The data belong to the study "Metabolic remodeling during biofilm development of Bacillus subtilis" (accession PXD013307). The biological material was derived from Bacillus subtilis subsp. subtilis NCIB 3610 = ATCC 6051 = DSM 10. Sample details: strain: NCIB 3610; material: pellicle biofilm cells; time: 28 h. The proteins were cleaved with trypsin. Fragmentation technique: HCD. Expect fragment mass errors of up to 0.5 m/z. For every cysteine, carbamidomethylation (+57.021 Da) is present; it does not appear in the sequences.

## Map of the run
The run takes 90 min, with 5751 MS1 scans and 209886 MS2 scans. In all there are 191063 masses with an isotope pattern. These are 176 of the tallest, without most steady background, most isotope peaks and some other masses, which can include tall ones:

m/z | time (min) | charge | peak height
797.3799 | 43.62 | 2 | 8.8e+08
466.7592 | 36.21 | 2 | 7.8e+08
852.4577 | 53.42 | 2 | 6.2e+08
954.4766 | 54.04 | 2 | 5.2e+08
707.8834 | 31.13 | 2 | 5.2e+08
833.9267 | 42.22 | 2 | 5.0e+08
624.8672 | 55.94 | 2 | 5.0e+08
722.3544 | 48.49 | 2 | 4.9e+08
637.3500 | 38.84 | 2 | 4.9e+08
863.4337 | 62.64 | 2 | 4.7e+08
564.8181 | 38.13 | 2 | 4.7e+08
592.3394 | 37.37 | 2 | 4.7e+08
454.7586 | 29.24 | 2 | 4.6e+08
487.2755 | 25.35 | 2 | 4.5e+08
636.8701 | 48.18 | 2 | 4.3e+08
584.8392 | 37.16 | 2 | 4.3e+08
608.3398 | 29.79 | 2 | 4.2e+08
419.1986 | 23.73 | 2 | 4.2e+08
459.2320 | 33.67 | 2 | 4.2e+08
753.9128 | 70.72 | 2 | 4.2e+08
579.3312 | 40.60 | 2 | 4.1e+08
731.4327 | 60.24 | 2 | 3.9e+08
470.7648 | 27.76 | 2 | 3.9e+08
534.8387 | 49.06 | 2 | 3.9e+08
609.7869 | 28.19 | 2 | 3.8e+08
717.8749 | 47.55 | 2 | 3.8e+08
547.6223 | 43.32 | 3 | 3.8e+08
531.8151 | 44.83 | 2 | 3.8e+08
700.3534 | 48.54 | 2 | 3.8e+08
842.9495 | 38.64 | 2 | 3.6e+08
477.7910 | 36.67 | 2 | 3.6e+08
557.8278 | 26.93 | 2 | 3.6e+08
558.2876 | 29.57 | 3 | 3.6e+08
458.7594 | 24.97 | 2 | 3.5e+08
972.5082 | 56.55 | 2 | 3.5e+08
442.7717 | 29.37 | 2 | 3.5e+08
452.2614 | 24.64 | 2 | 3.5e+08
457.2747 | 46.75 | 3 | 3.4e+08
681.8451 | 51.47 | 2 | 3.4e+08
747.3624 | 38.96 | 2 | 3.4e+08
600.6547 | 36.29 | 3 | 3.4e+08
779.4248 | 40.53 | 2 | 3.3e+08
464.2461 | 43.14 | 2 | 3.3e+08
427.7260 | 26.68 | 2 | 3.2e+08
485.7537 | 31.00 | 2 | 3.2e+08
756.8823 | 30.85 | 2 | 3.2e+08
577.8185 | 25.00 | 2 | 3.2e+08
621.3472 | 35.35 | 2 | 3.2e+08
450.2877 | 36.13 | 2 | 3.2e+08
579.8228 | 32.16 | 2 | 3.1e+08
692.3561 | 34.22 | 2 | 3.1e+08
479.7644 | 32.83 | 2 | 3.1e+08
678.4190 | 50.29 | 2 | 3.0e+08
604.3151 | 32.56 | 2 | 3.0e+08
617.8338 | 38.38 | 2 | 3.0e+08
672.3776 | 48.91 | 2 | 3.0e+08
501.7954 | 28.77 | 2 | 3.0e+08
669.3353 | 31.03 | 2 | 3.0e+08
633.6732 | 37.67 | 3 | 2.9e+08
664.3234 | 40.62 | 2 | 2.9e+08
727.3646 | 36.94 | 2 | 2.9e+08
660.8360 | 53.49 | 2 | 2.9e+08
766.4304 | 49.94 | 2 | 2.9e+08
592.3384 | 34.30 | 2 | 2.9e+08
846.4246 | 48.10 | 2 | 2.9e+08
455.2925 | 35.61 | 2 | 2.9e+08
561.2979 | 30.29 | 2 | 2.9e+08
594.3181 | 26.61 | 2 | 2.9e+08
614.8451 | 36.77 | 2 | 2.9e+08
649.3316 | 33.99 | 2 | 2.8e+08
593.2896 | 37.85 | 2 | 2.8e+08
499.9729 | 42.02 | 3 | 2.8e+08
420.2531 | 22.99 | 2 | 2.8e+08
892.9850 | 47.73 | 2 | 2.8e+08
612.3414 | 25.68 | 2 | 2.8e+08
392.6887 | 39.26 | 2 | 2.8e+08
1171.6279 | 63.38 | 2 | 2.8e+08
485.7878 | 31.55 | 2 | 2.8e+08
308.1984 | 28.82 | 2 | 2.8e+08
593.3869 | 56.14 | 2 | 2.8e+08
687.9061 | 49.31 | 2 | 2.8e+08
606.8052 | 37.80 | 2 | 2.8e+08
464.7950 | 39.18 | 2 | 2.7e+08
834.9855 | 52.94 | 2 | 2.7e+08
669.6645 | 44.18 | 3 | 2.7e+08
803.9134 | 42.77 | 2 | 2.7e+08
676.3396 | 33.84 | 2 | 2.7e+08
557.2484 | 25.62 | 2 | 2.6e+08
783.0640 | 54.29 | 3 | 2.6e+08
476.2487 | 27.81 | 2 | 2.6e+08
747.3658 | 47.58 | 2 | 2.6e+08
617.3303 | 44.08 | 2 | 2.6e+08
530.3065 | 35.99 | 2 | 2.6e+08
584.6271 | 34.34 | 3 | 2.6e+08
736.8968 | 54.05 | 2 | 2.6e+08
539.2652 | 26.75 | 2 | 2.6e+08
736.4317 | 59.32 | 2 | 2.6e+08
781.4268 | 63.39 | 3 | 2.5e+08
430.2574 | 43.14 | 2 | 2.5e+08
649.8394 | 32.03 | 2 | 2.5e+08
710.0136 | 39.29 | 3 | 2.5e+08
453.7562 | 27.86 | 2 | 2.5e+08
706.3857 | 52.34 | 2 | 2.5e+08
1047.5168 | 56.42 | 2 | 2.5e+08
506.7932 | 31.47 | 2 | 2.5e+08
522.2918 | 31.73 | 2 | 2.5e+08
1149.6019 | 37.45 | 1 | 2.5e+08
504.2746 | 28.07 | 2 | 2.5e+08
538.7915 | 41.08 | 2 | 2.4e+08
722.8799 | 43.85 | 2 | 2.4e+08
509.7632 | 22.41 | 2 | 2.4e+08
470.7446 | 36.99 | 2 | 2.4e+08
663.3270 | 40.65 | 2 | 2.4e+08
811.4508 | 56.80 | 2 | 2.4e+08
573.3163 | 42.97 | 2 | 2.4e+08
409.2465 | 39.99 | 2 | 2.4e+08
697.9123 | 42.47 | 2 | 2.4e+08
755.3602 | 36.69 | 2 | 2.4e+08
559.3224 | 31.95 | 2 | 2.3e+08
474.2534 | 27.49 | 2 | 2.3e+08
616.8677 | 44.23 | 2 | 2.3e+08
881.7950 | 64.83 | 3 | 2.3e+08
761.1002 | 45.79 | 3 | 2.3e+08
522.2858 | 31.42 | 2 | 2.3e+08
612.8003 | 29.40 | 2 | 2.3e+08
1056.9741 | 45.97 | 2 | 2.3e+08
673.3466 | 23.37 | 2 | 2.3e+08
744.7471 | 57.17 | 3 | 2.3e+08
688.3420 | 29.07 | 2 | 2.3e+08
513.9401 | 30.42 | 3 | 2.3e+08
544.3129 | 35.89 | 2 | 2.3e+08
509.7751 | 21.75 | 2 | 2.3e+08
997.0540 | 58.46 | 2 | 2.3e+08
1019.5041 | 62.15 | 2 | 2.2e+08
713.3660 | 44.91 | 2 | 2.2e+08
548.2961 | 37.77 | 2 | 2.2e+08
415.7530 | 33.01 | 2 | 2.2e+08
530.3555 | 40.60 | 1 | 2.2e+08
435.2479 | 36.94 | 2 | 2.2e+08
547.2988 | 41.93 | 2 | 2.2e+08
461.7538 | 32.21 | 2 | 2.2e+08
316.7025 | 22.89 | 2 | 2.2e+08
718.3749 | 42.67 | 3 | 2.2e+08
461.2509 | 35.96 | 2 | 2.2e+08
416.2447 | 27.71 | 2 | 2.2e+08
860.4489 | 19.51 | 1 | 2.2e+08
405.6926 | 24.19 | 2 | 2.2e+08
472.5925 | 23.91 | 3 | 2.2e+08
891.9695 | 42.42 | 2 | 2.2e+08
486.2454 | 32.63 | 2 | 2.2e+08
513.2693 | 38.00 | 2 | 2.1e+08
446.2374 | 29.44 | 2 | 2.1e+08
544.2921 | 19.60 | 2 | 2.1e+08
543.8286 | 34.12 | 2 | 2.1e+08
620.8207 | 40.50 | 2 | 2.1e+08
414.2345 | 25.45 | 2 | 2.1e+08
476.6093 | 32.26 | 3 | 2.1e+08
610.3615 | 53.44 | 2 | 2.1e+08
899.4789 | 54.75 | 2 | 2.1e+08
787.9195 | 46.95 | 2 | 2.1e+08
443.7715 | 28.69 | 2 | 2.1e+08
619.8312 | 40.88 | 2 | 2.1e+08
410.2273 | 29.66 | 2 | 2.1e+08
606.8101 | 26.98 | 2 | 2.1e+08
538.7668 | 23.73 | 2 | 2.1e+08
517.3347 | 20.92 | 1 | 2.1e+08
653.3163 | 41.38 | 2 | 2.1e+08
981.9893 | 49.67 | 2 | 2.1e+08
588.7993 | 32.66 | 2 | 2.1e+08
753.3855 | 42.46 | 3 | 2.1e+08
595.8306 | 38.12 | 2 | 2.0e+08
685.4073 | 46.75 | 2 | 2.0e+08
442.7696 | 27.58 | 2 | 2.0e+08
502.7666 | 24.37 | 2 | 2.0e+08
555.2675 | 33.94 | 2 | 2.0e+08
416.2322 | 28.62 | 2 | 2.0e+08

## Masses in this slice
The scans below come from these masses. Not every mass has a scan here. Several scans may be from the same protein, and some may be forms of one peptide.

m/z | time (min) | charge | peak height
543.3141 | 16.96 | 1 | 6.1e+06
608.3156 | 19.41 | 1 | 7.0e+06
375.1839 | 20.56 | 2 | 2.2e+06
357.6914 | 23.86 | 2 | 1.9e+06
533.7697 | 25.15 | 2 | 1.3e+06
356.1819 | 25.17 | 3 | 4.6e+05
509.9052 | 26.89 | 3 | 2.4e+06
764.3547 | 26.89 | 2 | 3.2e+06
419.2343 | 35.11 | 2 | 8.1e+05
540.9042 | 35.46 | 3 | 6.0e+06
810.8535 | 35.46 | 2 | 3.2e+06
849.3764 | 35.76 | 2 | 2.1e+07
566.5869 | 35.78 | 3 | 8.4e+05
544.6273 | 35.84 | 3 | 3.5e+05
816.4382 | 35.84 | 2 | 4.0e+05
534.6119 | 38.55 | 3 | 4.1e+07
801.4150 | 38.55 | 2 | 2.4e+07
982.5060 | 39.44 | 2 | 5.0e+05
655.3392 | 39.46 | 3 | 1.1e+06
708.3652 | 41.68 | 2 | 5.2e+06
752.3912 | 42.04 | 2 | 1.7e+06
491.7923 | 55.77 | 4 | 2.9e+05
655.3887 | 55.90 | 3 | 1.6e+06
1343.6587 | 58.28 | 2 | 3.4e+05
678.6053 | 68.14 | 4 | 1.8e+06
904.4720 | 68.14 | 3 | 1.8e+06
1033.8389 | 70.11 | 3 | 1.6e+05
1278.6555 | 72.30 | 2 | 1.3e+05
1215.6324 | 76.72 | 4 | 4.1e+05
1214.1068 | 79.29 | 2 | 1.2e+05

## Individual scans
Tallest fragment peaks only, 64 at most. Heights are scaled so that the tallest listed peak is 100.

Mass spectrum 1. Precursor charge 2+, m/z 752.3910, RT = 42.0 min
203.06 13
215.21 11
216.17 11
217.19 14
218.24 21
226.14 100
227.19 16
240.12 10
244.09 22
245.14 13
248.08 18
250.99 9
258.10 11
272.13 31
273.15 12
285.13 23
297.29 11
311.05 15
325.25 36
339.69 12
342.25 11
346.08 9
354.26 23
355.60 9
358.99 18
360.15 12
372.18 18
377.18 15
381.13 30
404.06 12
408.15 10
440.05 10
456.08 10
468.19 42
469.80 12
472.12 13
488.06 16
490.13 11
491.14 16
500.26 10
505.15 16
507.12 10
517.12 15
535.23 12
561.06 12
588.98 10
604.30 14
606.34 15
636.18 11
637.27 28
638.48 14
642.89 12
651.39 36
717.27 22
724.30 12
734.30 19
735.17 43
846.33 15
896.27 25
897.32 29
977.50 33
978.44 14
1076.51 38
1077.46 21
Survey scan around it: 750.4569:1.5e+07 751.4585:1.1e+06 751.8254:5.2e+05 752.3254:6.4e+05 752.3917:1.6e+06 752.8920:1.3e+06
Peptide candidates:
  TTPQVMELVQETK (almost certain, 99%)
Peak labels:
203.06 13 b(2)
215.21 11 ?
216.17 11 ?
217.19 14 ?
218.24 21 ?
226.14 100 ?
227.19 16 ?
240.12 10 ?
244.09 22 ?
245.14 13 ?
248.08 18 y(2)
250.99 9 ?
258.10 11 ?
272.13 31 a(3)
273.15 12 ?
285.13 23 ?
297.29 11 ?
311.05 15 ?
325.25 36 ?
339.69 12 ?
342.25 11 ?
346.08 9 ?
354.26 23 ?
355.60 9 ?
358.99 18 ?
360.15 12 ?
372.18 18 ?
377.18 15 y(3)
381.13 30 ?
404.06 12 ?
408.15 10 ?
440.05 10 ?
456.08 10 ?
468.19 42 ?
469.80 12 ?
472.12 13 ?
488.06 16 ?
490.13 11 ?
491.14 16 ?
500.26 10 ?
505.15 16 y(4)
507.12 10 ?
517.12 15 ?
535.23 12 ?
561.06 12 ?
588.98 10 ?
604.30 14 y(5)
606.34 15 ?
636.18 11 ?
637.27 28 ?
638.48 14 ?
642.89 12 ?
651.39 36 y(11)++
717.27 22 y(6)
724.30 12 ?
734.30 19 ?
735.17 43 ?
846.33 15 y(7)
896.27 25 ?
897.32 29 ?
977.50 33 y(8)
978.44 14 y(8) isotope
1076.51 38 y(9)
1077.46 21 y(9) isotope

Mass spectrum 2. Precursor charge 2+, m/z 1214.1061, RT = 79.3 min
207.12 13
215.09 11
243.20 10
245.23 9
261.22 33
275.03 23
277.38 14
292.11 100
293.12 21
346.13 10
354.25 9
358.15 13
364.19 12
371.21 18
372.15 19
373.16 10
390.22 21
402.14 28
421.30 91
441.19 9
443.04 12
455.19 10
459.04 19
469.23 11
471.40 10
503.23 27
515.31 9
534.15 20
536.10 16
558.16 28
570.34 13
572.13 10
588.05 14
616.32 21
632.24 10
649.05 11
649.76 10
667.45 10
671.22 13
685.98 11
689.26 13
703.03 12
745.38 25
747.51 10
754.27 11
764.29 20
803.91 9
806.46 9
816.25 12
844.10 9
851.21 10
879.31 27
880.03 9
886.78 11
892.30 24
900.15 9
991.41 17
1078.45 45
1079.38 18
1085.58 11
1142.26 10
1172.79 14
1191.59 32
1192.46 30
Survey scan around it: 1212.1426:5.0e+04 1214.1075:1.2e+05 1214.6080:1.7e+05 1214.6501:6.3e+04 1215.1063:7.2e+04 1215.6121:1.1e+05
Peptide candidates:
  YQELDDDPFILSVFELLENK (almost certain, 99%)
Peak labels:
207.12 13 ?
215.09 11 ?
243.20 10 ?
245.23 9 ?
261.22 33 y(2)
275.03 23 b(2)-NH3
277.38 14 ?
292.11 100 b(2)
293.12 21 ?
346.13 10 ?
354.25 9 ?
358.15 13 ?
364.19 12 ?
371.21 18 ?
372.15 19 y(3)-H2O
373.16 10 ?
390.22 21 y(3)
402.14 28 ?
421.30 91 b(3)
441.19 9 ?
443.04 12 ?
455.19 10 ?
459.04 19 ?
469.23 11 ?
471.40 10 ?
503.23 27 y(4)
515.31 9 ?
534.15 20 b(4)
536.10 16 ?
558.16 28 ?
570.34 13 ?
572.13 10 ?
588.05 14 ?
616.32 21 y(5)
632.24 10 b(5)-NH3
649.05 11 ?
649.76 10 ?
667.45 10 ?
671.22 13 ?
685.98 11 ?
689.26 13 ?
703.03 12 ?
745.38 25 y(6)
747.51 10 ?
754.27 11 ?
764.29 20 b(6)
803.91 9 ?
806.46 9 ?
816.25 12 ?
844.10 9 ?
851.21 10 a(7)
879.31 27 b(7)
880.03 9 ?
886.78 11 ?
892.30 24 y(7)
900.15 9 ?
991.41 17 y(8)
1078.45 45 y(9)
1079.38 18 y(9) isotope
1085.58 11 ?
1142.26 10 ?
1172.79 14 ?
1191.59 32 y(10)
1192.46 30 y(10) isotope

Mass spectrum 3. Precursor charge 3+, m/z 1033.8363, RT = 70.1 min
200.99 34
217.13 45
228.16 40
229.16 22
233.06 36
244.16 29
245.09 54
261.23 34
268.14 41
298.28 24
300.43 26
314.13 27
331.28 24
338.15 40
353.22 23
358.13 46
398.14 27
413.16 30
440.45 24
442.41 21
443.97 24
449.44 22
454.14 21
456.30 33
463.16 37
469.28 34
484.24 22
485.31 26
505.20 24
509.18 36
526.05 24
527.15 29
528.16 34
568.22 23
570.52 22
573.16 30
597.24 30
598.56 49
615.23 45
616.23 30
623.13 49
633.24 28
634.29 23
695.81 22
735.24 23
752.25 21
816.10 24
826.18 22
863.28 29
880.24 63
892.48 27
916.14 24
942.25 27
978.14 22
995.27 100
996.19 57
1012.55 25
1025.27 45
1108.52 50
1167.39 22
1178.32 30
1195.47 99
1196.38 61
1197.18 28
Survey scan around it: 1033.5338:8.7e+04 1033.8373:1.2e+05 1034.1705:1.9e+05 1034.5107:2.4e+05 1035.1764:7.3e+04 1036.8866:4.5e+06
Peptide candidates:
  GNQDSISLETIEPFLFLSIDQENGNYR (highly likely, 90%)
Peak labels:
200.99 34 ?
217.13 45 ?
228.16 40 ?
229.16 22 ?
233.06 36 ?
244.16 29 ?
245.09 54 ?
261.23 34 ?
268.14 41 ?
298.28 24 ?
300.43 26 ?
314.13 27 ?
331.28 24 ?
338.15 40 y(2)
353.22 23 ?
358.13 46 ?
398.14 27 b(4)-NH3
413.16 30 ?
440.45 24 ?
442.41 21 ?
443.97 24 ?
449.44 22 ?
454.14 21 ?
456.30 33 ?
463.16 37 ?
469.28 34 ?
484.24 22 ?
485.31 26 ?
505.20 24 ?
509.18 36 y(4)
526.05 24 ?
527.15 29 ?
528.16 34 ?
568.22 23 ?
570.52 22 ?
573.16 30 ?
597.24 30 b(6)-H2O
598.56 49 ?
615.23 45 b(6)
616.23 30 ?
623.13 49 y(5)
633.24 28 ?
634.29 23 ?
695.81 22 ?
735.24 23 y(6)-NH3
752.25 21 y(6)
816.10 24 ?
826.18 22 ?
863.28 29 y(7)-NH3
880.24 63 y(7)
892.48 27 ?
916.14 24 ?
942.25 27 ?
978.14 22 ?
995.27 100 y(8)
996.19 57 y(8) isotope
1012.55 25 ?
1025.27 45 ?
1108.52 50 y(9)
1167.39 22 ?
1178.32 30 ?
1195.47 99 y(10)
1196.38 61 y(10) isotope
1197.18 28 ?

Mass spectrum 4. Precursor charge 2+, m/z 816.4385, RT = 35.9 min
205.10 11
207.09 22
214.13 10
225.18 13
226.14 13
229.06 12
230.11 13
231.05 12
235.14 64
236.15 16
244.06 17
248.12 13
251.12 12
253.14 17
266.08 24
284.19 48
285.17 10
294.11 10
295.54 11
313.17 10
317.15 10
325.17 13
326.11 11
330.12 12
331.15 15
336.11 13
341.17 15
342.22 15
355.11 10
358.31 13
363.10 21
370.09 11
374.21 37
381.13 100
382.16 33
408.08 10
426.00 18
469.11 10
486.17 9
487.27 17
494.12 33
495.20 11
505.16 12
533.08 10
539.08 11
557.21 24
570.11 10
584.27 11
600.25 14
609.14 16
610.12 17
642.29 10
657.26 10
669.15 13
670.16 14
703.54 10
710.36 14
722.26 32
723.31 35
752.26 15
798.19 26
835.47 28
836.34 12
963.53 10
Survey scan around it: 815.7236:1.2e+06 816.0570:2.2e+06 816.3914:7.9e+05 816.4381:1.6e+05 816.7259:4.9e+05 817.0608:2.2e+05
Relative to scan 1, the neutral mass is about 128.10 Da heavier. Shared peaks include that scan's y(2) and y(4). Shifted by that mass: scan 1's b(2) to 331.15 (b(3) here).
Peptide candidates:
  KTTPQVMELVQETK (highly likely, 90%)
Peak labels:
205.10 11 ?
207.09 22 ?
214.13 10 ?
225.18 13 ?
226.14 13 ?
229.06 12 ?
230.11 13 b(2)
231.05 12 ?
235.14 64 ?
236.15 16 ?
244.06 17 ?
248.12 13 y(2)
251.12 12 ?
253.14 17 ?
266.08 24 ?
284.19 48 ?
285.17 10 ?
294.11 10 ?
295.54 11 ?
313.17 10 b(3)-H2O
317.15 10 ?
325.17 13 ?
326.11 11 ?
330.12 12 ?
331.15 15 b(3)
336.11 13 ?
341.17 15 ?
342.22 15 ?
355.11 10 ?
358.31 13 ?
363.10 21 ?
370.09 11 ?
374.21 37 ?
381.13 100 ?
382.16 33 ?
408.08 10 ?
426.00 18 ?
469.11 10 ?
486.17 9 ?
487.27 17 y(4)-H2O
494.12 33 ?
495.20 11 ?
505.16 12 y(4)
533.08 10 ?
539.08 11 ?
557.21 24 ?
570.11 10 ?
584.27 11 ?
600.25 14 ?
609.14 16 ?
610.12 17 ?
642.29 10 ?
657.26 10 ?
669.15 13 ?
670.16 14 ?
703.54 10 ?
710.36 14 ?
722.26 32 ?
723.31 35 ?
752.26 15 ?
798.19 26 ?
835.47 28 ?
836.34 12 ?
963.53 10 ?

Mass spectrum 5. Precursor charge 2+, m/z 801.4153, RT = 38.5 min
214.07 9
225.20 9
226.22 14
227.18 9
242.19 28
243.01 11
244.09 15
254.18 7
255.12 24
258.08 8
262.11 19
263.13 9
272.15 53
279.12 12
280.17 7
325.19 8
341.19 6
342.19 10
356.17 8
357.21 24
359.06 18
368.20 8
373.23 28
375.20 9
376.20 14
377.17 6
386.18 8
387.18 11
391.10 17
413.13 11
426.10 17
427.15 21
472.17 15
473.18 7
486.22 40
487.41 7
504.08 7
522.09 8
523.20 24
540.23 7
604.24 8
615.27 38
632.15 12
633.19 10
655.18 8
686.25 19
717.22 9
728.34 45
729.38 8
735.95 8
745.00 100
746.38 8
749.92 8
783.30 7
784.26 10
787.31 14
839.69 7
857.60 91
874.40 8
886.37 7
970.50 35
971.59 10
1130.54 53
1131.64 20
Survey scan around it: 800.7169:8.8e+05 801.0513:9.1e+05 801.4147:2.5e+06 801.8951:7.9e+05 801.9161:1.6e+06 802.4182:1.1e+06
Peptide candidates:
  IKDDCIELELTPR (highly likely, 90%)
  IKDDCLELELTPR (less likely, 5%)
These differ only by I and L, which have the same mass.
Peak labels, assuming the first:
214.07 9 a(2)
225.20 9 b(2)-NH3
226.22 14 ?
227.18 9 ?
242.19 28 b(2)
243.01 11 ?
244.09 15 ?
254.18 7 y(2)-H2O
255.12 24 y(2)-NH3
258.08 8 ?
262.11 19 ?
263.13 9 ?
272.15 53 y(2)
279.12 12 ?
280.17 7 ?
325.19 8 ?
341.19 6 ?
342.19 10 ?
356.17 8 y(3)-NH3
357.21 24 b(3)
359.06 18 ?
368.20 8 ?
373.23 28 y(3)
375.20 9 ?
376.20 14 ?
377.17 6 ?
386.18 8 ?
387.18 11 ?
391.10 17 ?
413.13 11 ?
426.10 17 ?
427.15 21 ?
472.17 15 b(4)
473.18 7 ?
486.22 40 y(4)
487.41 7 y(4) isotope
504.08 7 ?
522.09 8 ?
523.20 24 ?
540.23 7 ?
604.24 8 a(5)
615.27 38 y(5)
632.15 12 b(5)
633.19 10 ?
655.18 8 ?
686.25 19 ?
717.22 9 ?
728.34 45 y(6)
729.38 8 y(6) isotope
735.95 8 ?
745.00 100 y(12)++
746.38 8 ?
749.92 8 ?
783.30 7 ?
784.26 10 ?
787.31 14 ?
839.69 7 ?
857.60 91 y(7)
874.40 8 b(7)
886.37 7 ?
970.50 35 y(8)
971.59 10 y(8) isotope
1130.54 53 y(9)
1131.64 20 y(9) isotope

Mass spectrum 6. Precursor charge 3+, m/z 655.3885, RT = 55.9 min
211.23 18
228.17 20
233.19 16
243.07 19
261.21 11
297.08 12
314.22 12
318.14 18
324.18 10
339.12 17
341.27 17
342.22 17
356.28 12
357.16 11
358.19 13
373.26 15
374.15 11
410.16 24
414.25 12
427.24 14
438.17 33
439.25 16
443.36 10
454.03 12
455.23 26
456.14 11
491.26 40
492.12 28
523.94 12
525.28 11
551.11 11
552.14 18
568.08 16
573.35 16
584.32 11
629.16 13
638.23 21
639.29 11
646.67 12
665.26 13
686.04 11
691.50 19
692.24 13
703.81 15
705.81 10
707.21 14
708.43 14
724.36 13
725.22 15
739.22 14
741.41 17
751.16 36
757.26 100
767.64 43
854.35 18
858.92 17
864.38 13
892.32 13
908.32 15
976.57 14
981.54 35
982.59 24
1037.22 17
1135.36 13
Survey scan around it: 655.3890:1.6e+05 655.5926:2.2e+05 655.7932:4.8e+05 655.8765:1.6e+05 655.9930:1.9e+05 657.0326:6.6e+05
Peptide candidates:
  GIFLGAAAGAALSLLHKPTR (highly likely, 90%)
Peak labels:
211.23 18 ?
228.17 20 ?
233.19 16 ?
243.07 19 ?
261.21 11 ?
297.08 12 ?
314.22 12 ?
318.14 18 b(3)
324.18 10 ?
339.12 17 ?
341.27 17 ?
342.22 17 ?
356.28 12 ?
357.16 11 ?
358.19 13 ?
373.26 15 y(3)
374.15 11 ?
410.16 24 ?
414.25 12 ?
427.24 14 ?
438.17 33 ?
439.25 16 ?
443.36 10 ?
454.03 12 ?
455.23 26 ?
456.14 11 ?
491.26 40 ?
492.12 28 ?
523.94 12 ?
525.28 11 ?
551.11 11 ?
552.14 18 ?
568.08 16 ?
573.35 16 ?
584.32 11 ?
629.16 13 ?
638.23 21 y(5)
639.29 11 y(5) isotope
646.67 12 ?
665.26 13 ?
686.04 11 ?
691.50 19 ?
692.24 13 ?
703.81 15 ?
705.81 10 ?
707.21 14 ?
708.43 14 ?
724.36 13 ?
725.22 15 ?
739.22 14 y(15)++
741.41 17 ?
751.16 36 y(6)
757.26 100 ?
767.64 43 y(16)++
854.35 18 ?
858.92 17 ?
864.38 13 y(7)
892.32 13 ?
908.32 15 ?
976.57 14 ?
981.54 35 ?
982.59 24 ?
1037.22 17 ?
1135.36 13 ?

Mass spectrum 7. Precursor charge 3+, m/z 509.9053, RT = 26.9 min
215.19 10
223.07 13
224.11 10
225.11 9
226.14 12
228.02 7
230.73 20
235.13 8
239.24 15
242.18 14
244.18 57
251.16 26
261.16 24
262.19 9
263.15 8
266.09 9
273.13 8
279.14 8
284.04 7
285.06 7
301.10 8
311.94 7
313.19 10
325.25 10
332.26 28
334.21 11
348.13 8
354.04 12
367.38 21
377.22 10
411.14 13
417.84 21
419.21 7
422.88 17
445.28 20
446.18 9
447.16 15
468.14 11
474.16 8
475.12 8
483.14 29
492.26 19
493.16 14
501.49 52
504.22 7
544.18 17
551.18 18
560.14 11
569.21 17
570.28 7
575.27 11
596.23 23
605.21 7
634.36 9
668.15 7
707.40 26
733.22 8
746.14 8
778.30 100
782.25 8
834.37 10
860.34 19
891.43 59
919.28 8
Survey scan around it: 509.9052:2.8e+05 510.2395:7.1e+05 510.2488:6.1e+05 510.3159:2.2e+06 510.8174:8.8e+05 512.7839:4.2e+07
Peptide candidates:
  HLGCTVNWNSDPK (almost certain, 99%)
Peak labels:
215.19 10 ?
223.07 13 a(2)
224.11 10 ?
225.11 9 ?
226.14 12 ?
228.02 7 ?
230.73 20 ?
235.13 8 ?
239.24 15 ?
242.18 14 ?
244.18 57 y(2)
251.16 26 b(2)
261.16 24 ?
262.19 9 ?
263.15 8 ?
266.09 9 ?
273.13 8 ?
279.14 8 ?
284.04 7 ?
285.06 7 b(5)++
301.10 8 ?
311.94 7 ?
313.19 10 ?
325.25 10 ?
332.26 28 ?
334.21 11 ?
348.13 8 ?
354.04 12 ?
367.38 21 ?
377.22 10 ?
411.14 13 ?
417.84 21 ?
419.21 7 ?
422.88 17 ?
445.28 20 ?
446.18 9 ?
447.16 15 ?
468.14 11 b(4)
474.16 8 ?
475.12 8 ?
483.14 29 ?
492.26 19 ?
493.16 14 ?
501.49 52 ?
504.22 7 parent-H2O+++
544.18 17 ?
551.18 18 b(5)-H2O
560.14 11 y(5)
569.21 17 b(5)
570.28 7 b(5) isotope
575.27 11 ?
596.23 23 ?
605.21 7 ?
634.36 9 ?
668.15 7 b(6)
707.40 26 ?
733.22 8 ?
746.14 8 y(6)
778.30 100 ?
782.25 8 b(7)
834.37 10 ?
860.34 19 y(7)
891.43 59 ?
919.28 8 ?

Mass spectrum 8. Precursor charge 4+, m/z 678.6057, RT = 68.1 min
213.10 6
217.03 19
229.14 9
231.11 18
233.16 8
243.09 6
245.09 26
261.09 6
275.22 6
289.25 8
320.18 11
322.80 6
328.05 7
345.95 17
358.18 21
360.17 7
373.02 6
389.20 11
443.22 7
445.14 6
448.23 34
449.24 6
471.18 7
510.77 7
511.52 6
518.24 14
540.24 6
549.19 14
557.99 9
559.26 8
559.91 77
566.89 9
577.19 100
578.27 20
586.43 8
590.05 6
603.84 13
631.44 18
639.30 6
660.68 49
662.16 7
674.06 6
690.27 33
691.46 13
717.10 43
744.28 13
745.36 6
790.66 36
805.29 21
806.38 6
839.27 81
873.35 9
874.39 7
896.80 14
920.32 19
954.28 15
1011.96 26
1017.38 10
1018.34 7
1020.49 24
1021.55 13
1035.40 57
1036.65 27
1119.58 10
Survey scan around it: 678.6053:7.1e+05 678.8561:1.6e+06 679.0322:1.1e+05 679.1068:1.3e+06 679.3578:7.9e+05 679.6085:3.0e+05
Peptide candidates:
  RYQELDDDPFILSVFELLENKK (almost certain, 99%)
Peak labels:
213.10 6 ?
217.03 19 ?
229.14 9 ?
231.11 18 ?
233.16 8 ?
243.09 6 ?
245.09 26 ?
261.09 6 ?
275.22 6 y(2)
289.25 8 b(4)++
320.18 11 b(2)
322.80 6 ?
328.05 7 ?
345.95 17 ?
358.18 21 ?
360.17 7 ?
373.02 6 ?
389.20 11 y(3)
443.22 7 ?
445.14 6 ?
448.23 34 b(3)
449.24 6 b(3) isotope
471.18 7 ?
510.77 7 y(8)++
511.52 6 ?
518.24 14 y(4)
540.24 6 ?
549.19 14 a(4)
557.99 9 ?
559.26 8 ?
559.91 77 y(14)+++
566.89 9 b(9)++
577.19 100 b(4)
578.27 20 b(4) isotope
586.43 8 ?
590.05 6 ?
603.84 13 y(10)++
631.44 18 ?
639.30 6 ?
660.68 49 y(11)++
662.16 7 ?
674.06 6 parent-H2O++++
690.27 33 b(5)
691.46 13 b(5) isotope
717.10 43 y(12)++
744.28 13 y(6) or b(12)-H2O++
745.36 6 ?
790.66 36 y(13)++
805.29 21 b(6)
806.38 6 b(6) isotope
839.27 81 y(14)++
873.35 9 y(7)
874.39 7 ?
896.80 14 y(15)++
920.32 19 b(7)
954.28 15 y(16)++
1011.96 26 y(17)++
1017.38 10 b(8)-H2O
1018.34 7 ?
1020.49 24 y(8)
1021.55 13 y(8) isotope
1035.40 57 b(8)
1036.65 27 ?
1119.58 10 y(9)

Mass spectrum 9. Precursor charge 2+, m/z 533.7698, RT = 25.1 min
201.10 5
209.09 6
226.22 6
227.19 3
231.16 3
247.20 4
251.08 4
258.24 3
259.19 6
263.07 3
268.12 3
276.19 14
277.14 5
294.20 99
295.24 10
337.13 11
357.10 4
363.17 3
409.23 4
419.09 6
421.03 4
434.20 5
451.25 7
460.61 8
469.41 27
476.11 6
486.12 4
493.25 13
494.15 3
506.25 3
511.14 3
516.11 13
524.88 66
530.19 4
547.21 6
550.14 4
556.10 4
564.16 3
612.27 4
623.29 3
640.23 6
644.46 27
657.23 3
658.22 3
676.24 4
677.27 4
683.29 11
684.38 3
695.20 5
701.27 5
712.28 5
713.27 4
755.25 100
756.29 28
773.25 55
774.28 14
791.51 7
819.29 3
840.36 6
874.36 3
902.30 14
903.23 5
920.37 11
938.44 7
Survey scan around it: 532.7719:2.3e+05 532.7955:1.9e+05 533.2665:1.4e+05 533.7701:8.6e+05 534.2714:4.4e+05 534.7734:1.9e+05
Peptide candidates:
  EPQRFDFK (almost certain, 99%)
Peak labels:
201.10 5 ?
209.09 6 b(2)-H2O
226.22 6 ?
227.19 3 ?
231.16 3 ?
247.20 4 ?
251.08 4 ?
258.24 3 ?
259.19 6 ?
263.07 3 ?
268.12 3 ?
276.19 14 y(2)-H2O
277.14 5 ?
294.20 99 y(2)
295.24 10 ?
337.13 11 b(3)-H2O
357.10 4 ?
363.17 3 ?
409.23 4 y(3)
419.09 6 ?
421.03 4 ?
434.20 5 ?
451.25 7 ?
460.61 8 ?
469.41 27 y(7)++
476.11 6 ?
486.12 4 ?
493.25 13 b(4)-H2O
494.15 3 ?
506.25 3 ?
511.14 3 b(4)
516.11 13 ?
524.88 66 parent-H2O++
530.19 4 ?
547.21 6 ?
550.14 4 ?
556.10 4 ?
564.16 3 ?
612.27 4 ?
623.29 3 ?
640.23 6 b(5)-H2O
644.46 27 ?
657.23 3 ?
658.22 3 ?
676.24 4 ?
677.27 4 ?
683.29 11 ?
684.38 3 ?
695.20 5 ?
701.27 5 ?
712.28 5 y(5)
713.27 4 ?
755.25 100 b(6)-H2O
756.29 28 ?
773.25 55 b(6)
774.28 14 b(6) isotope
791.51 7 ?
819.29 3 ?
840.36 6 y(6)
874.36 3 ?
902.30 14 b(7)-H2O
903.23 5 ?
920.37 11 b(7)
938.44 7 ?

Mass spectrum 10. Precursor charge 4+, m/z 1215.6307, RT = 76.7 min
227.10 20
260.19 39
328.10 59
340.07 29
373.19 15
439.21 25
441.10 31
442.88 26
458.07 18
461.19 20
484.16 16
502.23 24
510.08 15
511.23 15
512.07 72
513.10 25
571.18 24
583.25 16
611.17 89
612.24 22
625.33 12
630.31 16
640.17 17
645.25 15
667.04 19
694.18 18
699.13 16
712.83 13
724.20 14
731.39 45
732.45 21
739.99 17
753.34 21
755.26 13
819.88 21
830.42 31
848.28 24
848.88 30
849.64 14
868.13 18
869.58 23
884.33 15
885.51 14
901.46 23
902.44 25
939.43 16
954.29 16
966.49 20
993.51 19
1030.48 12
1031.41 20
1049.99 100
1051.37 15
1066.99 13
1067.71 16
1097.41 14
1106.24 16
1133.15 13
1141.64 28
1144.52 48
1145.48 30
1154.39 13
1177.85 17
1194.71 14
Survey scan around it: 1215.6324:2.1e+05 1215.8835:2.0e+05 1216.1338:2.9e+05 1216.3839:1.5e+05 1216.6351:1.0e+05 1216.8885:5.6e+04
Peptide candidates: no peptide assigned

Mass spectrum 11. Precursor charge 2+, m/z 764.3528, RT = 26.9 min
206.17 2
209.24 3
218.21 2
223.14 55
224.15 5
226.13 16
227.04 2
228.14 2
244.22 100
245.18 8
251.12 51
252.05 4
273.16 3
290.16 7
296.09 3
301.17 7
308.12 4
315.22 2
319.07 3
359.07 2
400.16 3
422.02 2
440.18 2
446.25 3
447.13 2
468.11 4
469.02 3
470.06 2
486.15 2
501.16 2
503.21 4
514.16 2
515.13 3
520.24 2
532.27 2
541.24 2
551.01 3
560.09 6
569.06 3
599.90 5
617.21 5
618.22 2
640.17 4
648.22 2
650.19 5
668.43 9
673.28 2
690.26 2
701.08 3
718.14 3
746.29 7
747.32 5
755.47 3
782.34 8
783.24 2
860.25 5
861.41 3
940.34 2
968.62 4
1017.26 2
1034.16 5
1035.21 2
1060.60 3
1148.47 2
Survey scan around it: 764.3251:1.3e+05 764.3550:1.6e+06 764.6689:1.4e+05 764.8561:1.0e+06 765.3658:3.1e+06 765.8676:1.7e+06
Same neutral mass as scan 7, at another charge and at about the same time. Recurring here: scan 7's b(2), b(4), b(6), b(7), y(2), y(5), y(6) and y(7).
Peptide candidates:
  HLGCTVNWNSDPK (almost certain, 99%)
Peak labels:
206.17 2 ?
209.24 3 ?
218.21 2 ?
223.14 55 a(2)
224.15 5 ?
226.13 16 y(2)-H2O
227.04 2 ?
228.14 2 ?
244.22 100 y(2)
245.18 8 ?
251.12 51 b(2)
252.05 4 ?
273.16 3 ?
290.16 7 b(3)-H2O
296.09 3 ?
301.17 7 ?
308.12 4 b(3)
315.22 2 ?
319.07 3 ?
359.07 2 ?
400.16 3 ?
422.02 2 ?
440.18 2 a(4)
446.25 3 y(4)
447.13 2 ?
468.11 4 b(4)
469.02 3 ?
470.06 2 ?
486.15 2 ?
501.16 2 ?
503.21 4 ?
514.16 2 ?
515.13 3 ?
520.24 2 ?
532.27 2 ?
541.24 2 ?
551.01 3 ?
560.09 6 y(5)
569.06 3 ?
599.90 5 ?
617.21 5 ?
618.22 2 ?
640.17 4 ?
648.22 2 ?
650.19 5 b(6)-H2O
668.43 9 b(6)
673.28 2 ?
690.26 2 ?
701.08 3 ?
718.14 3 ?
746.29 7 y(6)
747.32 5 ?
755.47 3 parent-H2O++
782.34 8 b(7)
783.24 2 b(7) isotope
860.25 5 y(7)
861.41 3 y(7) isotope
940.34 2 ?
968.62 4 ?
1017.26 2 ?
1034.16 5 ?
1035.21 2 ?
1060.60 3 y(9)
1148.47 2 ?

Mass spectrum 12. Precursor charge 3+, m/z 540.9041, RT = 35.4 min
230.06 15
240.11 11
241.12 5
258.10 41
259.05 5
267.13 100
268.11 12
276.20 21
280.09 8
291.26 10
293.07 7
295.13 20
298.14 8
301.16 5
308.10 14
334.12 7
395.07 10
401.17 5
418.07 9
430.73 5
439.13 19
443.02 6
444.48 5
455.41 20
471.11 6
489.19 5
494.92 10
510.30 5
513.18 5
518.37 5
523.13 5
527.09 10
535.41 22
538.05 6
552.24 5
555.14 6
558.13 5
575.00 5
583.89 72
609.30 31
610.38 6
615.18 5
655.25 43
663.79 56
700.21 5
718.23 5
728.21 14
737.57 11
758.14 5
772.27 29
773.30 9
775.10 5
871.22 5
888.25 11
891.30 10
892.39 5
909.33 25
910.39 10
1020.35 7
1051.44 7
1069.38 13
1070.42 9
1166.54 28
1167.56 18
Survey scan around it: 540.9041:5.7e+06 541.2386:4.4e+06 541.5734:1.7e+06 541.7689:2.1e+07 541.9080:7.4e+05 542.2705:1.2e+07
Peptide candidates:
  FFCPCHYGLYEK (almost certain, 99%)
Peak labels:
230.06 15 ?
240.11 11 ?
241.12 5 ?
258.10 41 y(2)-H2O
259.05 5 ?
267.13 100 a(2)
268.11 12 ?
276.20 21 y(2)
280.09 8 ?
291.26 10 ?
293.07 7 ?
295.13 20 b(2)
298.14 8 ?
301.16 5 ?
308.10 14 ?
334.12 7 ?
395.07 10 ?
401.17 5 ?
418.07 9 ?
430.73 5 ?
439.13 19 y(3)
443.02 6 ?
444.48 5 ?
455.41 20 y(7)++
471.11 6 ?
489.19 5 ?
494.92 10 ?
510.30 5 ?
513.18 5 ?
518.37 5 ?
523.13 5 ?
527.09 10 ?
535.41 22 y(8)++ or b(8)++
538.05 6 ?
552.24 5 ?
555.14 6 ?
558.13 5 ?
575.00 5 ?
583.89 72 y(9)++
609.30 31 y(5)
610.38 6 y(5) isotope
615.18 5 ?
655.25 43 y(10)-NH3++ or y(10)-H2O++
663.79 56 y(10)++
700.21 5 ?
718.23 5 ?
728.21 14 ?
737.57 11 y(11)++
758.14 5 ?
772.27 29 y(6)
773.30 9 y(6) isotope
775.10 5 ?
871.22 5 ?
888.25 11 ?
891.30 10 ?
892.39 5 ?
909.33 25 y(7)
910.39 10 y(7) isotope
1020.35 7 ?
1051.44 7 ?
1069.38 13 b(8) or y(8)
1070.42 9 ?
1166.54 28 y(9)
1167.56 18 y(9) isotope

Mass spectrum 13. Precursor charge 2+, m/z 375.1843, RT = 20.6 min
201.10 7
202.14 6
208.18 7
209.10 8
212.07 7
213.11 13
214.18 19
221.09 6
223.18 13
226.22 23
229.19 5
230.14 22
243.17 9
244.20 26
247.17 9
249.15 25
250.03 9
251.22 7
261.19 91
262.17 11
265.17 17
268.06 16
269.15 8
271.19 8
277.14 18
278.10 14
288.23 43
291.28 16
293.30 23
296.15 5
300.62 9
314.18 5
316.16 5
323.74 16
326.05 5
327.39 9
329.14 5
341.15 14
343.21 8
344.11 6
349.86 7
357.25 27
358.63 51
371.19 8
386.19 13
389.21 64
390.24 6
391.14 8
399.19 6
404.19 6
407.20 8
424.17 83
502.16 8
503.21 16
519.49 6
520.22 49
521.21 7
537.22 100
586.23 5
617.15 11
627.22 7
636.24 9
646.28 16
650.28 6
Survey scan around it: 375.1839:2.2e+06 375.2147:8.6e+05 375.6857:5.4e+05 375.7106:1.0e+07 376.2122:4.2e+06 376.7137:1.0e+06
Peptide candidates: unknown

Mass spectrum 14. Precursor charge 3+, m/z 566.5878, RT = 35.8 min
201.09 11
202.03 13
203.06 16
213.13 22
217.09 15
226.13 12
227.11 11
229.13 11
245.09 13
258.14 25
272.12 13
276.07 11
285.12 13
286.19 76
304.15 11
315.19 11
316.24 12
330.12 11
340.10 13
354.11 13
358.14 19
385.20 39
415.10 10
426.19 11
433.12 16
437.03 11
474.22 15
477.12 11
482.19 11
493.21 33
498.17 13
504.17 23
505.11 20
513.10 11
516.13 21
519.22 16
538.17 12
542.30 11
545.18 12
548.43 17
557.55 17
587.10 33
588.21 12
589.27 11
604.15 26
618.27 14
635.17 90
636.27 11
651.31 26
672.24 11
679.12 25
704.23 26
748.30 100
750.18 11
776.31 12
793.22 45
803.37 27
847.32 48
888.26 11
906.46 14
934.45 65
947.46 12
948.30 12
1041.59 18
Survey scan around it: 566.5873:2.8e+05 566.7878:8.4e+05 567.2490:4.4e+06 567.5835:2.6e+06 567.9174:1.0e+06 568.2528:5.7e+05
Peptide candidates:
  SNSNLFEINCNEEK (almost certain, 99%)
Peak labels:
201.09 11 ?
202.03 13 b(2)
203.06 16 ?
213.13 22 ?
217.09 15 ?
226.13 12 ?
227.11 11 ?
229.13 11 ?
245.09 13 ?
258.14 25 ?
272.12 13 ?
276.07 11 y(2)
285.12 13 ?
286.19 76 ?
304.15 11 ?
315.19 11 ?
316.24 12 ?
330.12 11 ?
340.10 13 ?
354.11 13 ?
358.14 19 ?
385.20 39 b(4)-H2O
415.10 10 ?
426.19 11 ?
433.12 16 ?
437.03 11 ?
474.22 15 ?
477.12 11 ?
482.19 11 ?
493.21 33 ?
498.17 13 b(5)-H2O
504.17 23 ?
505.11 20 ?
513.10 11 ?
516.13 21 b(5)
519.22 16 y(4)
538.17 12 ?
542.30 11 ?
545.18 12 ?
548.43 17 ?
557.55 17 ?
587.10 33 ?
588.21 12 ?
589.27 11 ?
604.15 26 ?
618.27 14 ?
635.17 90 ?
636.27 11 ?
651.31 26 ?
672.24 11 ?
679.12 25 y(5)
704.23 26 ?
748.30 100 ?
750.18 11 ?
776.31 12 b(13)++ or y(6)-NH3
793.22 45 y(6)
803.37 27 ?
847.32 48 ?
888.26 11 ?
906.46 14 y(7)
934.45 65 ?
947.46 12 ?
948.30 12 ?
1041.59 18 ?

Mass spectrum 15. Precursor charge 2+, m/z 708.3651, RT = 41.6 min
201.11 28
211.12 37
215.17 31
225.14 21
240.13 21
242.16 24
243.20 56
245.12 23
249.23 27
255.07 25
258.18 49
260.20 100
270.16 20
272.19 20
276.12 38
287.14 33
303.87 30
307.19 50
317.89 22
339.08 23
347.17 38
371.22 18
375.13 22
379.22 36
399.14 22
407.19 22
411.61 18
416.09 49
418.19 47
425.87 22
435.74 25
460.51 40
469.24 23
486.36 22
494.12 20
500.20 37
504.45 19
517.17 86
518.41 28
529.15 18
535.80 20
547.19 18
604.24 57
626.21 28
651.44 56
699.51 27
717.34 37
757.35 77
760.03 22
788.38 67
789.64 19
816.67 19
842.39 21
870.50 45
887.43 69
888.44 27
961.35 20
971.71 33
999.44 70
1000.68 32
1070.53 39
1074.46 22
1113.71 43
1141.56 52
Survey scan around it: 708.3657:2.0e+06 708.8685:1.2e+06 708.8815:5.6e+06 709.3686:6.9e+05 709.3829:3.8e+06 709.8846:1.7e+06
Peptide candidates:
  NGDEIVALSPICK (almost certain, 99%)
Peak labels:
201.11 28 ?
211.12 37 ?
215.17 31 ?
225.14 21 ?
240.13 21 ?
242.16 24 ?
243.20 56 ?
245.12 23 ?
249.23 27 ?
255.07 25 ?
258.18 49 ?
260.20 100 ?
270.16 20 b(3)-NH3
272.19 20 ?
276.12 38 ?
287.14 33 b(3)
303.87 30 ?
307.19 50 y(2)
317.89 22 ?
339.08 23 ?
347.17 38 ?
371.22 18 ?
375.13 22 ?
379.22 36 ?
399.14 22 b(4)-NH3
407.19 22 ?
411.61 18 ?
416.09 49 b(4)
418.19 47 ?
425.87 22 ?
435.74 25 ?
460.51 40 ?
469.24 23 ?
486.36 22 ?
494.12 20 ?
500.20 37 ?
504.45 19 ?
517.17 86 y(4)
518.41 28 ?
529.15 18 b(5)
535.80 20 ?
547.19 18 ?
604.24 57 y(5)
626.21 28 ?
651.44 56 y(12)++
699.51 27 parent-H2O++
717.34 37 y(6)
757.35 77 ?
760.03 22 ?
788.38 67 y(7)
789.64 19 ?
816.67 19 ?
842.39 21 ?
870.50 45 ?
887.43 69 y(8)
888.44 27 y(8) isotope
961.35 20 ?
971.71 33 ?
999.44 70 ?
1000.68 32 ?
1070.53 39 ?
1074.46 22 ?
1113.71 43 ?
1141.56 52 ?

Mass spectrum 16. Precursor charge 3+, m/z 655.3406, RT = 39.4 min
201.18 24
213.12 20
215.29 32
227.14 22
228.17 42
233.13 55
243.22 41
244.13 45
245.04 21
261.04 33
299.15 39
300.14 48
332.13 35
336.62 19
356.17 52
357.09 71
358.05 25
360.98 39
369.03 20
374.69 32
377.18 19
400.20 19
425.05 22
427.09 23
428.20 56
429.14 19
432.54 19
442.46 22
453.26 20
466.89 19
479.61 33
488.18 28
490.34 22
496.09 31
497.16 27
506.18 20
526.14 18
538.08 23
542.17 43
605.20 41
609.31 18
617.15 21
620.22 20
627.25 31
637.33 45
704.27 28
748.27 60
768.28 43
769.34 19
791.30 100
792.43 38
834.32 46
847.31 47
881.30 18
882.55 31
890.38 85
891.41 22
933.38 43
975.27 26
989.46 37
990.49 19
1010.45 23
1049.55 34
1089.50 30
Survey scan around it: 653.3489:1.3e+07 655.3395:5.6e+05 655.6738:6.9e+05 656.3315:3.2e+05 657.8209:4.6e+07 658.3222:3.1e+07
Peptide candidates:
  STGKQDMVQVVSVDELTK (almost certain, 99%)
Peak labels:
201.18 24 ?
213.12 20 ?
215.29 32 ?
227.14 22 ?
228.17 42 ?
233.13 55 ?
243.22 41 ?
244.13 45 ?
245.04 21 ?
261.04 33 ?
299.15 39 ?
300.14 48 ?
332.13 35 ?
336.62 19 ?
356.17 52 ?
357.09 71 b(4)-NH3
358.05 25 b(4)-NH3 isotope
360.98 39 ?
369.03 20 ?
374.69 32 b(7)++
377.18 19 ?
400.20 19 ?
425.05 22 ?
427.09 23 ?
428.20 56 ?
429.14 19 ?
432.54 19 ?
442.46 22 ?
453.26 20 ?
466.89 19 ?
479.61 33 ?
488.18 28 b(9)++
490.34 22 y(4)
496.09 31 ?
497.16 27 ?
506.18 20 ?
526.14 18 ?
538.08 23 b(10)++
542.17 43 ?
605.20 41 y(5)
609.31 18 y(11)++
617.15 21 b(6)
620.22 20 ?
627.25 31 ?
637.33 45 ?
704.27 28 y(6)
748.27 60 b(7)
768.28 43 ?
769.34 19 ?
791.30 100 y(7)
792.43 38 y(7) isotope
834.32 46 ?
847.31 47 b(8)
881.30 18 ?
882.55 31 ?
890.38 85 y(8)
891.41 22 y(8) isotope
933.38 43 ?
975.27 26 b(9)
989.46 37 y(9)
990.49 19 y(9) isotope
1010.45 23 ?
1049.55 34 ?
1089.50 30 ?

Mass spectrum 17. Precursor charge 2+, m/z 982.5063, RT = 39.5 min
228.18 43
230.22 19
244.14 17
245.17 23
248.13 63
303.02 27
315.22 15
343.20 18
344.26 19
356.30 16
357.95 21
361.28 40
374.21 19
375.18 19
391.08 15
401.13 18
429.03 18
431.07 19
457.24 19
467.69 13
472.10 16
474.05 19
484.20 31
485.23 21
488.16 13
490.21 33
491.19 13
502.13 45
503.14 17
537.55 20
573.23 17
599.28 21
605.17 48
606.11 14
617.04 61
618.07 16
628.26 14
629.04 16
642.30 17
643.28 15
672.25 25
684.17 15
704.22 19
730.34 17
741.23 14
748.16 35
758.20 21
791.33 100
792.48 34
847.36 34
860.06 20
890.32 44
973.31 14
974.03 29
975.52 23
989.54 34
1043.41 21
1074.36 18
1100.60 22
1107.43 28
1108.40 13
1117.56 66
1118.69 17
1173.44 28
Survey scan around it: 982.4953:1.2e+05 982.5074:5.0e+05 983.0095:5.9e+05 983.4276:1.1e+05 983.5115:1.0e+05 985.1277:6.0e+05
The same neutral mass as scan 16, at another charge and at about the same time. Shared peaks include that scan's b(8), b(9), y(4), y(5), y(6), y(7), y(8) and y(9).
Peptide candidates:
  STGKQDMVQVVSVDELTK (almost certain, 99%)
Peak labels:
228.18 43 ?
230.22 19 ?
244.14 17 ?
245.17 23 ?
248.13 63 y(2)
303.02 27 ?
315.22 15 ?
343.20 18 y(3)-H2O
344.26 19 ?
356.30 16 ?
357.95 21 ?
361.28 40 y(3)
374.21 19 b(4)
375.18 19 ?
391.08 15 ?
401.13 18 ?
429.03 18 ?
431.07 19 ?
457.24 19 ?
467.69 13 ?
472.10 16 y(4)-H2O
474.05 19 a(5)
484.20 31 b(5)-H2O
485.23 21 ?
488.16 13 ?
490.21 33 y(4)
491.19 13 y(4) isotope
502.13 45 b(5)
503.14 17 b(5) isotope
537.55 20 ?
573.23 17 ?
599.28 21 b(6)-H2O
605.17 48 y(5)
606.11 14 y(5) isotope
617.04 61 b(6)
618.07 16 b(6) isotope
628.26 14 ?
629.04 16 ?
642.30 17 ?
643.28 15 ?
672.25 25 ?
684.17 15 ?
704.22 19 y(6)
730.34 17 b(7)-H2O
741.23 14 ?
748.16 35 b(7)
758.20 21 ?
791.33 100 y(7)
792.48 34 y(7) isotope
847.36 34 b(8)
860.06 20 y(15)++
890.32 44 y(8)
973.31 14 parent-H2O++
974.03 29 ?
975.52 23 b(9)
989.54 34 y(9)
1043.41 21 ?
1074.36 18 b(10)
1100.60 22 ?
1107.43 28 ?
1108.40 13 ?
1117.56 66 y(10)
1118.69 17 y(10) isotope
1173.44 28 b(11)

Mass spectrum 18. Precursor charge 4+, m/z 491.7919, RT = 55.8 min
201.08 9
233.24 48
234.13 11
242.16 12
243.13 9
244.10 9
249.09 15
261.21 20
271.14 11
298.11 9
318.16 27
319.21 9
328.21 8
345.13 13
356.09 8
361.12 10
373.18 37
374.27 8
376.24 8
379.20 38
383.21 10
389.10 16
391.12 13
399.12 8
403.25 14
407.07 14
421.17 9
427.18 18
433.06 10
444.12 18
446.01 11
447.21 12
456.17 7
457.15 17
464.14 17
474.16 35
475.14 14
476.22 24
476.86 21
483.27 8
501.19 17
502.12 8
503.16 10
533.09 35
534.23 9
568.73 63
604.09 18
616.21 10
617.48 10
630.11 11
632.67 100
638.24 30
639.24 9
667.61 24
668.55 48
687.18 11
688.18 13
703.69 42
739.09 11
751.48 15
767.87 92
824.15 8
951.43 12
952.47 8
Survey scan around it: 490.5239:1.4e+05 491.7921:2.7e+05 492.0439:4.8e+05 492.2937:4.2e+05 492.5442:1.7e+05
Same neutral mass as scan 6, in a different charge state and at about the same time. Shared peaks include that scan's b(3), y(3), y(5), y(6), y(15)++ and y(16)++.
Peptide candidates:
  GIFLGAAAGAALSLLHKPTR (almost certain, 99%)
Peak labels:
201.08 9 ?
233.24 48 ?
234.13 11 ?
242.16 12 ?
243.13 9 ?
244.10 9 ?
249.09 15 ?
261.21 20 ?
271.14 11 ?
298.11 9 ?
318.16 27 b(3)
319.21 9 ?
328.21 8 ?
345.13 13 ?
356.09 8 y(3)-NH3
361.12 10 ?
373.18 37 y(3)
374.27 8 y(3) isotope
376.24 8 y(6)++
379.20 38 y(10)+++
383.21 10 ?
389.10 16 ?
391.12 13 ?
399.12 8 ?
403.25 14 a(4) or y(11)+++
407.07 14 ?
421.17 9 ?
427.18 18 ?
433.06 10 ?
444.12 18 ?
446.01 11 ?
447.21 12 ?
456.17 7 ?
457.15 17 ?
464.14 17 ?
474.16 35 ?
475.14 14 ?
476.22 24 ?
476.86 21 ?
483.27 8 y(4)-H2O
501.19 17 y(4)
502.12 8 ?
503.16 10 ?
533.09 35 y(9)++
534.23 9 ?
568.73 63 y(10)++
604.09 18 y(11)++
616.21 10 ?
617.48 10 ?
630.11 11 ?
632.67 100 y(12)++
638.24 30 y(5)
639.24 9 y(5) isotope
667.61 24 ?
668.55 48 ?
687.18 11 ?
688.18 13 ?
703.69 42 y(14)++
739.09 11 y(15)++
751.48 15 y(6)
767.87 92 y(16)++
824.15 8 y(17)++
951.43 12 y(8)
952.47 8 y(8) isotope

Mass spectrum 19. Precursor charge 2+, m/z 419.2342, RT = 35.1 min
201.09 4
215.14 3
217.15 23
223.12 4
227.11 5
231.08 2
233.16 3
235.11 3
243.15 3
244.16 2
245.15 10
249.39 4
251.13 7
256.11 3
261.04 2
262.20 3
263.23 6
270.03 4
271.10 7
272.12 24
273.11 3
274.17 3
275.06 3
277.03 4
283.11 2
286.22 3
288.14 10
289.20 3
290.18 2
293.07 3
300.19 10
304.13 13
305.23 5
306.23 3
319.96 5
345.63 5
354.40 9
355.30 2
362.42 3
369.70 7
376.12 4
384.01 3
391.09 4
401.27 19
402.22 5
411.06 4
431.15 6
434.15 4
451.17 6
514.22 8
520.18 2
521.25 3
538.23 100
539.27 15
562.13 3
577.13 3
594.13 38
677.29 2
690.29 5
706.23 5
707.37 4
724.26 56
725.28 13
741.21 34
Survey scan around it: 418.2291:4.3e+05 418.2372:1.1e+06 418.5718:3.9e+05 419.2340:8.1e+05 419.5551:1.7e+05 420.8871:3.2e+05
Peptide candidates: no peptide assigned

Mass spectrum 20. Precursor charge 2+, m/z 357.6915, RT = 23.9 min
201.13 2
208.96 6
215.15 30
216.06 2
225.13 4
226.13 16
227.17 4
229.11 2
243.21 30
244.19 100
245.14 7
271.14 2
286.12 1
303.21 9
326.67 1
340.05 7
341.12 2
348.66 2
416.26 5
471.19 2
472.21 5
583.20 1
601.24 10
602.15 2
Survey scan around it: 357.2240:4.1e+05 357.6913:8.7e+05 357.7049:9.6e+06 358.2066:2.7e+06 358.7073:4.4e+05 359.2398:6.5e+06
Peptide candidates: none found

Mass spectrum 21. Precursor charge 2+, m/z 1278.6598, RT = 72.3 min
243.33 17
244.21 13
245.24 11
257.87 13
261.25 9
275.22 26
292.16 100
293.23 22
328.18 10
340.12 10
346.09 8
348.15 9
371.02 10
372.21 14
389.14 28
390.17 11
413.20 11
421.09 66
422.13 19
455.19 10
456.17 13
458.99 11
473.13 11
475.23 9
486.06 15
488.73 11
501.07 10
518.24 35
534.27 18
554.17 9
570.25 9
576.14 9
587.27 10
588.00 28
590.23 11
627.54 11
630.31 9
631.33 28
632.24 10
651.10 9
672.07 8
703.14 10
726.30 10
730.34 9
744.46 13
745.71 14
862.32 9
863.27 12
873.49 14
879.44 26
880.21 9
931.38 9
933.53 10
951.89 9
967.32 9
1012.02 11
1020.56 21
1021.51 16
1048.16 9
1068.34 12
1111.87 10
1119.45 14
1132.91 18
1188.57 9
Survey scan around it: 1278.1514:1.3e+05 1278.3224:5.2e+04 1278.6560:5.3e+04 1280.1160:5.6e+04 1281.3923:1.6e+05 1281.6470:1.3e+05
Peptide candidates:
  YQELDDDPFILSVFELLENKK with an M+1 precursor (almost certain, 99%)
Peak labels:
243.33 17 ?
244.21 13 ?
245.24 11 ?
257.87 13 ?
261.25 9 ?
275.22 26 y(2)
292.16 100 b(2)
293.23 22 ?
328.18 10 ?
340.12 10 ?
346.09 8 ?
348.15 9 ?
371.02 10 ?
372.21 14 y(3)-NH3
389.14 28 y(3)
390.17 11 ?
413.20 11 ?
421.09 66 b(3)
422.13 19 b(3) isotope
455.19 10 ?
456.17 13 ?
458.99 11 ?
473.13 11 ?
475.23 9 ?
486.06 15 ?
488.73 11 ?
501.07 10 ?
518.24 35 y(4)
534.27 18 b(4)
554.17 9 ?
570.25 9 ?
576.14 9 ?
587.27 10 ?
588.00 28 ?
590.23 11 ?
627.54 11 ?
630.31 9 ?
631.33 28 y(5)
632.24 10 ?
651.10 9 ?
672.07 8 ?
703.14 10 ?
726.30 10 ?
730.34 9 ?
744.46 13 y(6)
745.71 14 ?
862.32 9 b(7)-NH3
863.27 12 ?
873.49 14 y(7)
879.44 26 b(7)
880.21 9 ?
931.38 9 ?
933.53 10 ?
951.89 9 ?
967.32 9 ?
1012.02 11 ?
1020.56 21 y(8)
1021.51 16 y(8) isotope
1048.16 9 ?
1068.34 12 ?
1111.87 10 ?
1119.45 14 ?
1132.91 18 ?
1188.57 9 ?

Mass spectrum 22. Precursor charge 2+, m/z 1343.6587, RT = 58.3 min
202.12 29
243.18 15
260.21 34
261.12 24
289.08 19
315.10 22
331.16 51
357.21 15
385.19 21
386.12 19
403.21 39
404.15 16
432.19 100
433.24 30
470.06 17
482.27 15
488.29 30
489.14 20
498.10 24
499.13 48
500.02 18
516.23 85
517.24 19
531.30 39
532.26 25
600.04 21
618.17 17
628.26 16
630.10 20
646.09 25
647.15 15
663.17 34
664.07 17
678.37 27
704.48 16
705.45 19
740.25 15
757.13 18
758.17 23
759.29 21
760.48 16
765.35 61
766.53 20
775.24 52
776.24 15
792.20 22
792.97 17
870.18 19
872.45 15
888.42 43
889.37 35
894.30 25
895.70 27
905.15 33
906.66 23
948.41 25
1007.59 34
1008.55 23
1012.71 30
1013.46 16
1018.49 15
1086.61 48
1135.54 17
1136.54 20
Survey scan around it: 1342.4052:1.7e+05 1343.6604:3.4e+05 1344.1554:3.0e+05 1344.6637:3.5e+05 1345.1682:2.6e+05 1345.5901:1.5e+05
Peptide candidates:
  SNSNLFEINCNEEKLESFVTALK (almost certain, 99%)
Peak labels:
202.12 29 b(2)
243.18 15 y(2)-NH3
260.21 34 y(2)
261.12 24 ?
289.08 19 b(3)
315.10 22 ?
331.16 51 y(3)
357.21 15 ?
385.19 21 b(4)-H2O
386.12 19 ?
403.21 39 b(4)
404.15 16 ?
432.19 100 y(4)
433.24 30 y(4) isotope
470.06 17 ?
482.27 15 ?
488.29 30 a(5)
489.14 20 ?
498.10 24 b(5)-H2O
499.13 48 b(5)-NH3
500.02 18 b(5)-NH3 isotope
516.23 85 b(5)
517.24 19 b(5) isotope
531.30 39 y(5)
532.26 25 ?
600.04 21 ?
618.17 17 ?
628.26 16 ?
630.10 20 ?
646.09 25 b(6)-NH3
647.15 15 ?
663.17 34 b(6)
664.07 17 b(6) isotope
678.37 27 y(6)
704.48 16 ?
705.45 19 ?
740.25 15 ?
757.13 18 ?
758.17 23 ?
759.29 21 ?
760.48 16 ?
765.35 61 y(7)
766.53 20 y(7) isotope
775.24 52 b(7)-NH3
776.24 15 b(7)-NH3 isotope
792.20 22 b(7)
792.97 17 ?
870.18 19 ?
872.45 15 ?
888.42 43 b(8)-NH3
889.37 35 ?
894.30 25 y(8)
895.70 27 ?
905.15 33 b(8)
906.66 23 ?
948.41 25 ?
1007.59 34 y(9)
1008.55 23 y(9) isotope
1012.71 30 y(17)++
1013.46 16 ?
1018.49 15 ?
1086.61 48 ?
1135.54 17 y(10)
1136.54 20 ?

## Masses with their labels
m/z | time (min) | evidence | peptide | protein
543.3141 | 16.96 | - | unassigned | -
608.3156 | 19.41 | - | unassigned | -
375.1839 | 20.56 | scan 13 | unassigned | -
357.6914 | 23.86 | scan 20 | unassigned | -
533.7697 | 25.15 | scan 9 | EPQRFDFK | qcrA
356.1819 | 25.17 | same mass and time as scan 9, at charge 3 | EPQRFDFK | qcrA
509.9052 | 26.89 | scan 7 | HLGCTVNWNSDPK | qcrA
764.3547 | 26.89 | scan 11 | HLGCTVNWNSDPK | qcrA
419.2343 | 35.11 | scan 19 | unassigned | -
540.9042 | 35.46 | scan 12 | FFCPCHYGLYEK | qcrA
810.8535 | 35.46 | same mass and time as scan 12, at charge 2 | FFCPCHYGLYEK | qcrA
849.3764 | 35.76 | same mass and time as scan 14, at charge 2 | SNSNLFEINCNEEK | wapI
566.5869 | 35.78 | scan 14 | SNSNLFEINCNEEK | wapI
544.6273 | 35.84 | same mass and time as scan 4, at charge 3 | KTTPQVMELVQETK | yfkI
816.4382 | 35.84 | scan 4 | KTTPQVMELVQETK | yfkI
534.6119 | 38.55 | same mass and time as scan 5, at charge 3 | IKDDCIELELTPR | wapI
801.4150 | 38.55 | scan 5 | IKDDCIELELTPR | wapI
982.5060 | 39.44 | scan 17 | STGKQDMVQVVSVDELTK | qcrA
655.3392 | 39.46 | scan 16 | STGKQDMVQVVSVDELTK | qcrA
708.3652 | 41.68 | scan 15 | NGDEIVALSPICK | qcrA
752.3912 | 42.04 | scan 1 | TTPQVMELVQETK | yfkI
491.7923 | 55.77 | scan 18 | GIFLGAAAGAALSLLHKPTR | yfkI
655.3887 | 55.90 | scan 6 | GIFLGAAAGAALSLLHKPTR | yfkI
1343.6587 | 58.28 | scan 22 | SNSNLFEINCNEEKLESFVTALK | wapI
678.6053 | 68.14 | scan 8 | RYQELDDDPFILSVFELLENKK | wapI
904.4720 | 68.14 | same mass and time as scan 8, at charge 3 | RYQELDDDPFILSVFELLENKK | wapI
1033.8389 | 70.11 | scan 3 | GNQDSISLETIEPFLFLSIDQENGNYR | wapI
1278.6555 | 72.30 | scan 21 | YQELDDDPFILSVFELLENKK with an M+1 precursor | wapI
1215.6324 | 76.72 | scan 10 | unassigned | -
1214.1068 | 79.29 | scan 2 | YQELDDDPFILSVFELLENK | wapI

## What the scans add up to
- Scans 1, 4, 6 and 18: 3 peptides of Uncharacterized protein YfkI (yfkI, O34418). These scans cover residues 10-29 and 87-100 of its 106 residues.
- Scans 2, 3, 5, 8, 14, 21 and 22: 7 peptides of Immunity protein WapI (wapI, Q07836). These scans cover residues 4-38, 66-92 and 107-129 of its 142 residues.
- Scans 7, 9, 11, 12, 15, 16 and 17: 5 peptides of Menaquinol:cytochrome c reductase iron-sulfur subunit (qcrA, P46911). These scans cover residues 43-68, 89-114 and 119-130 of its 167 residues.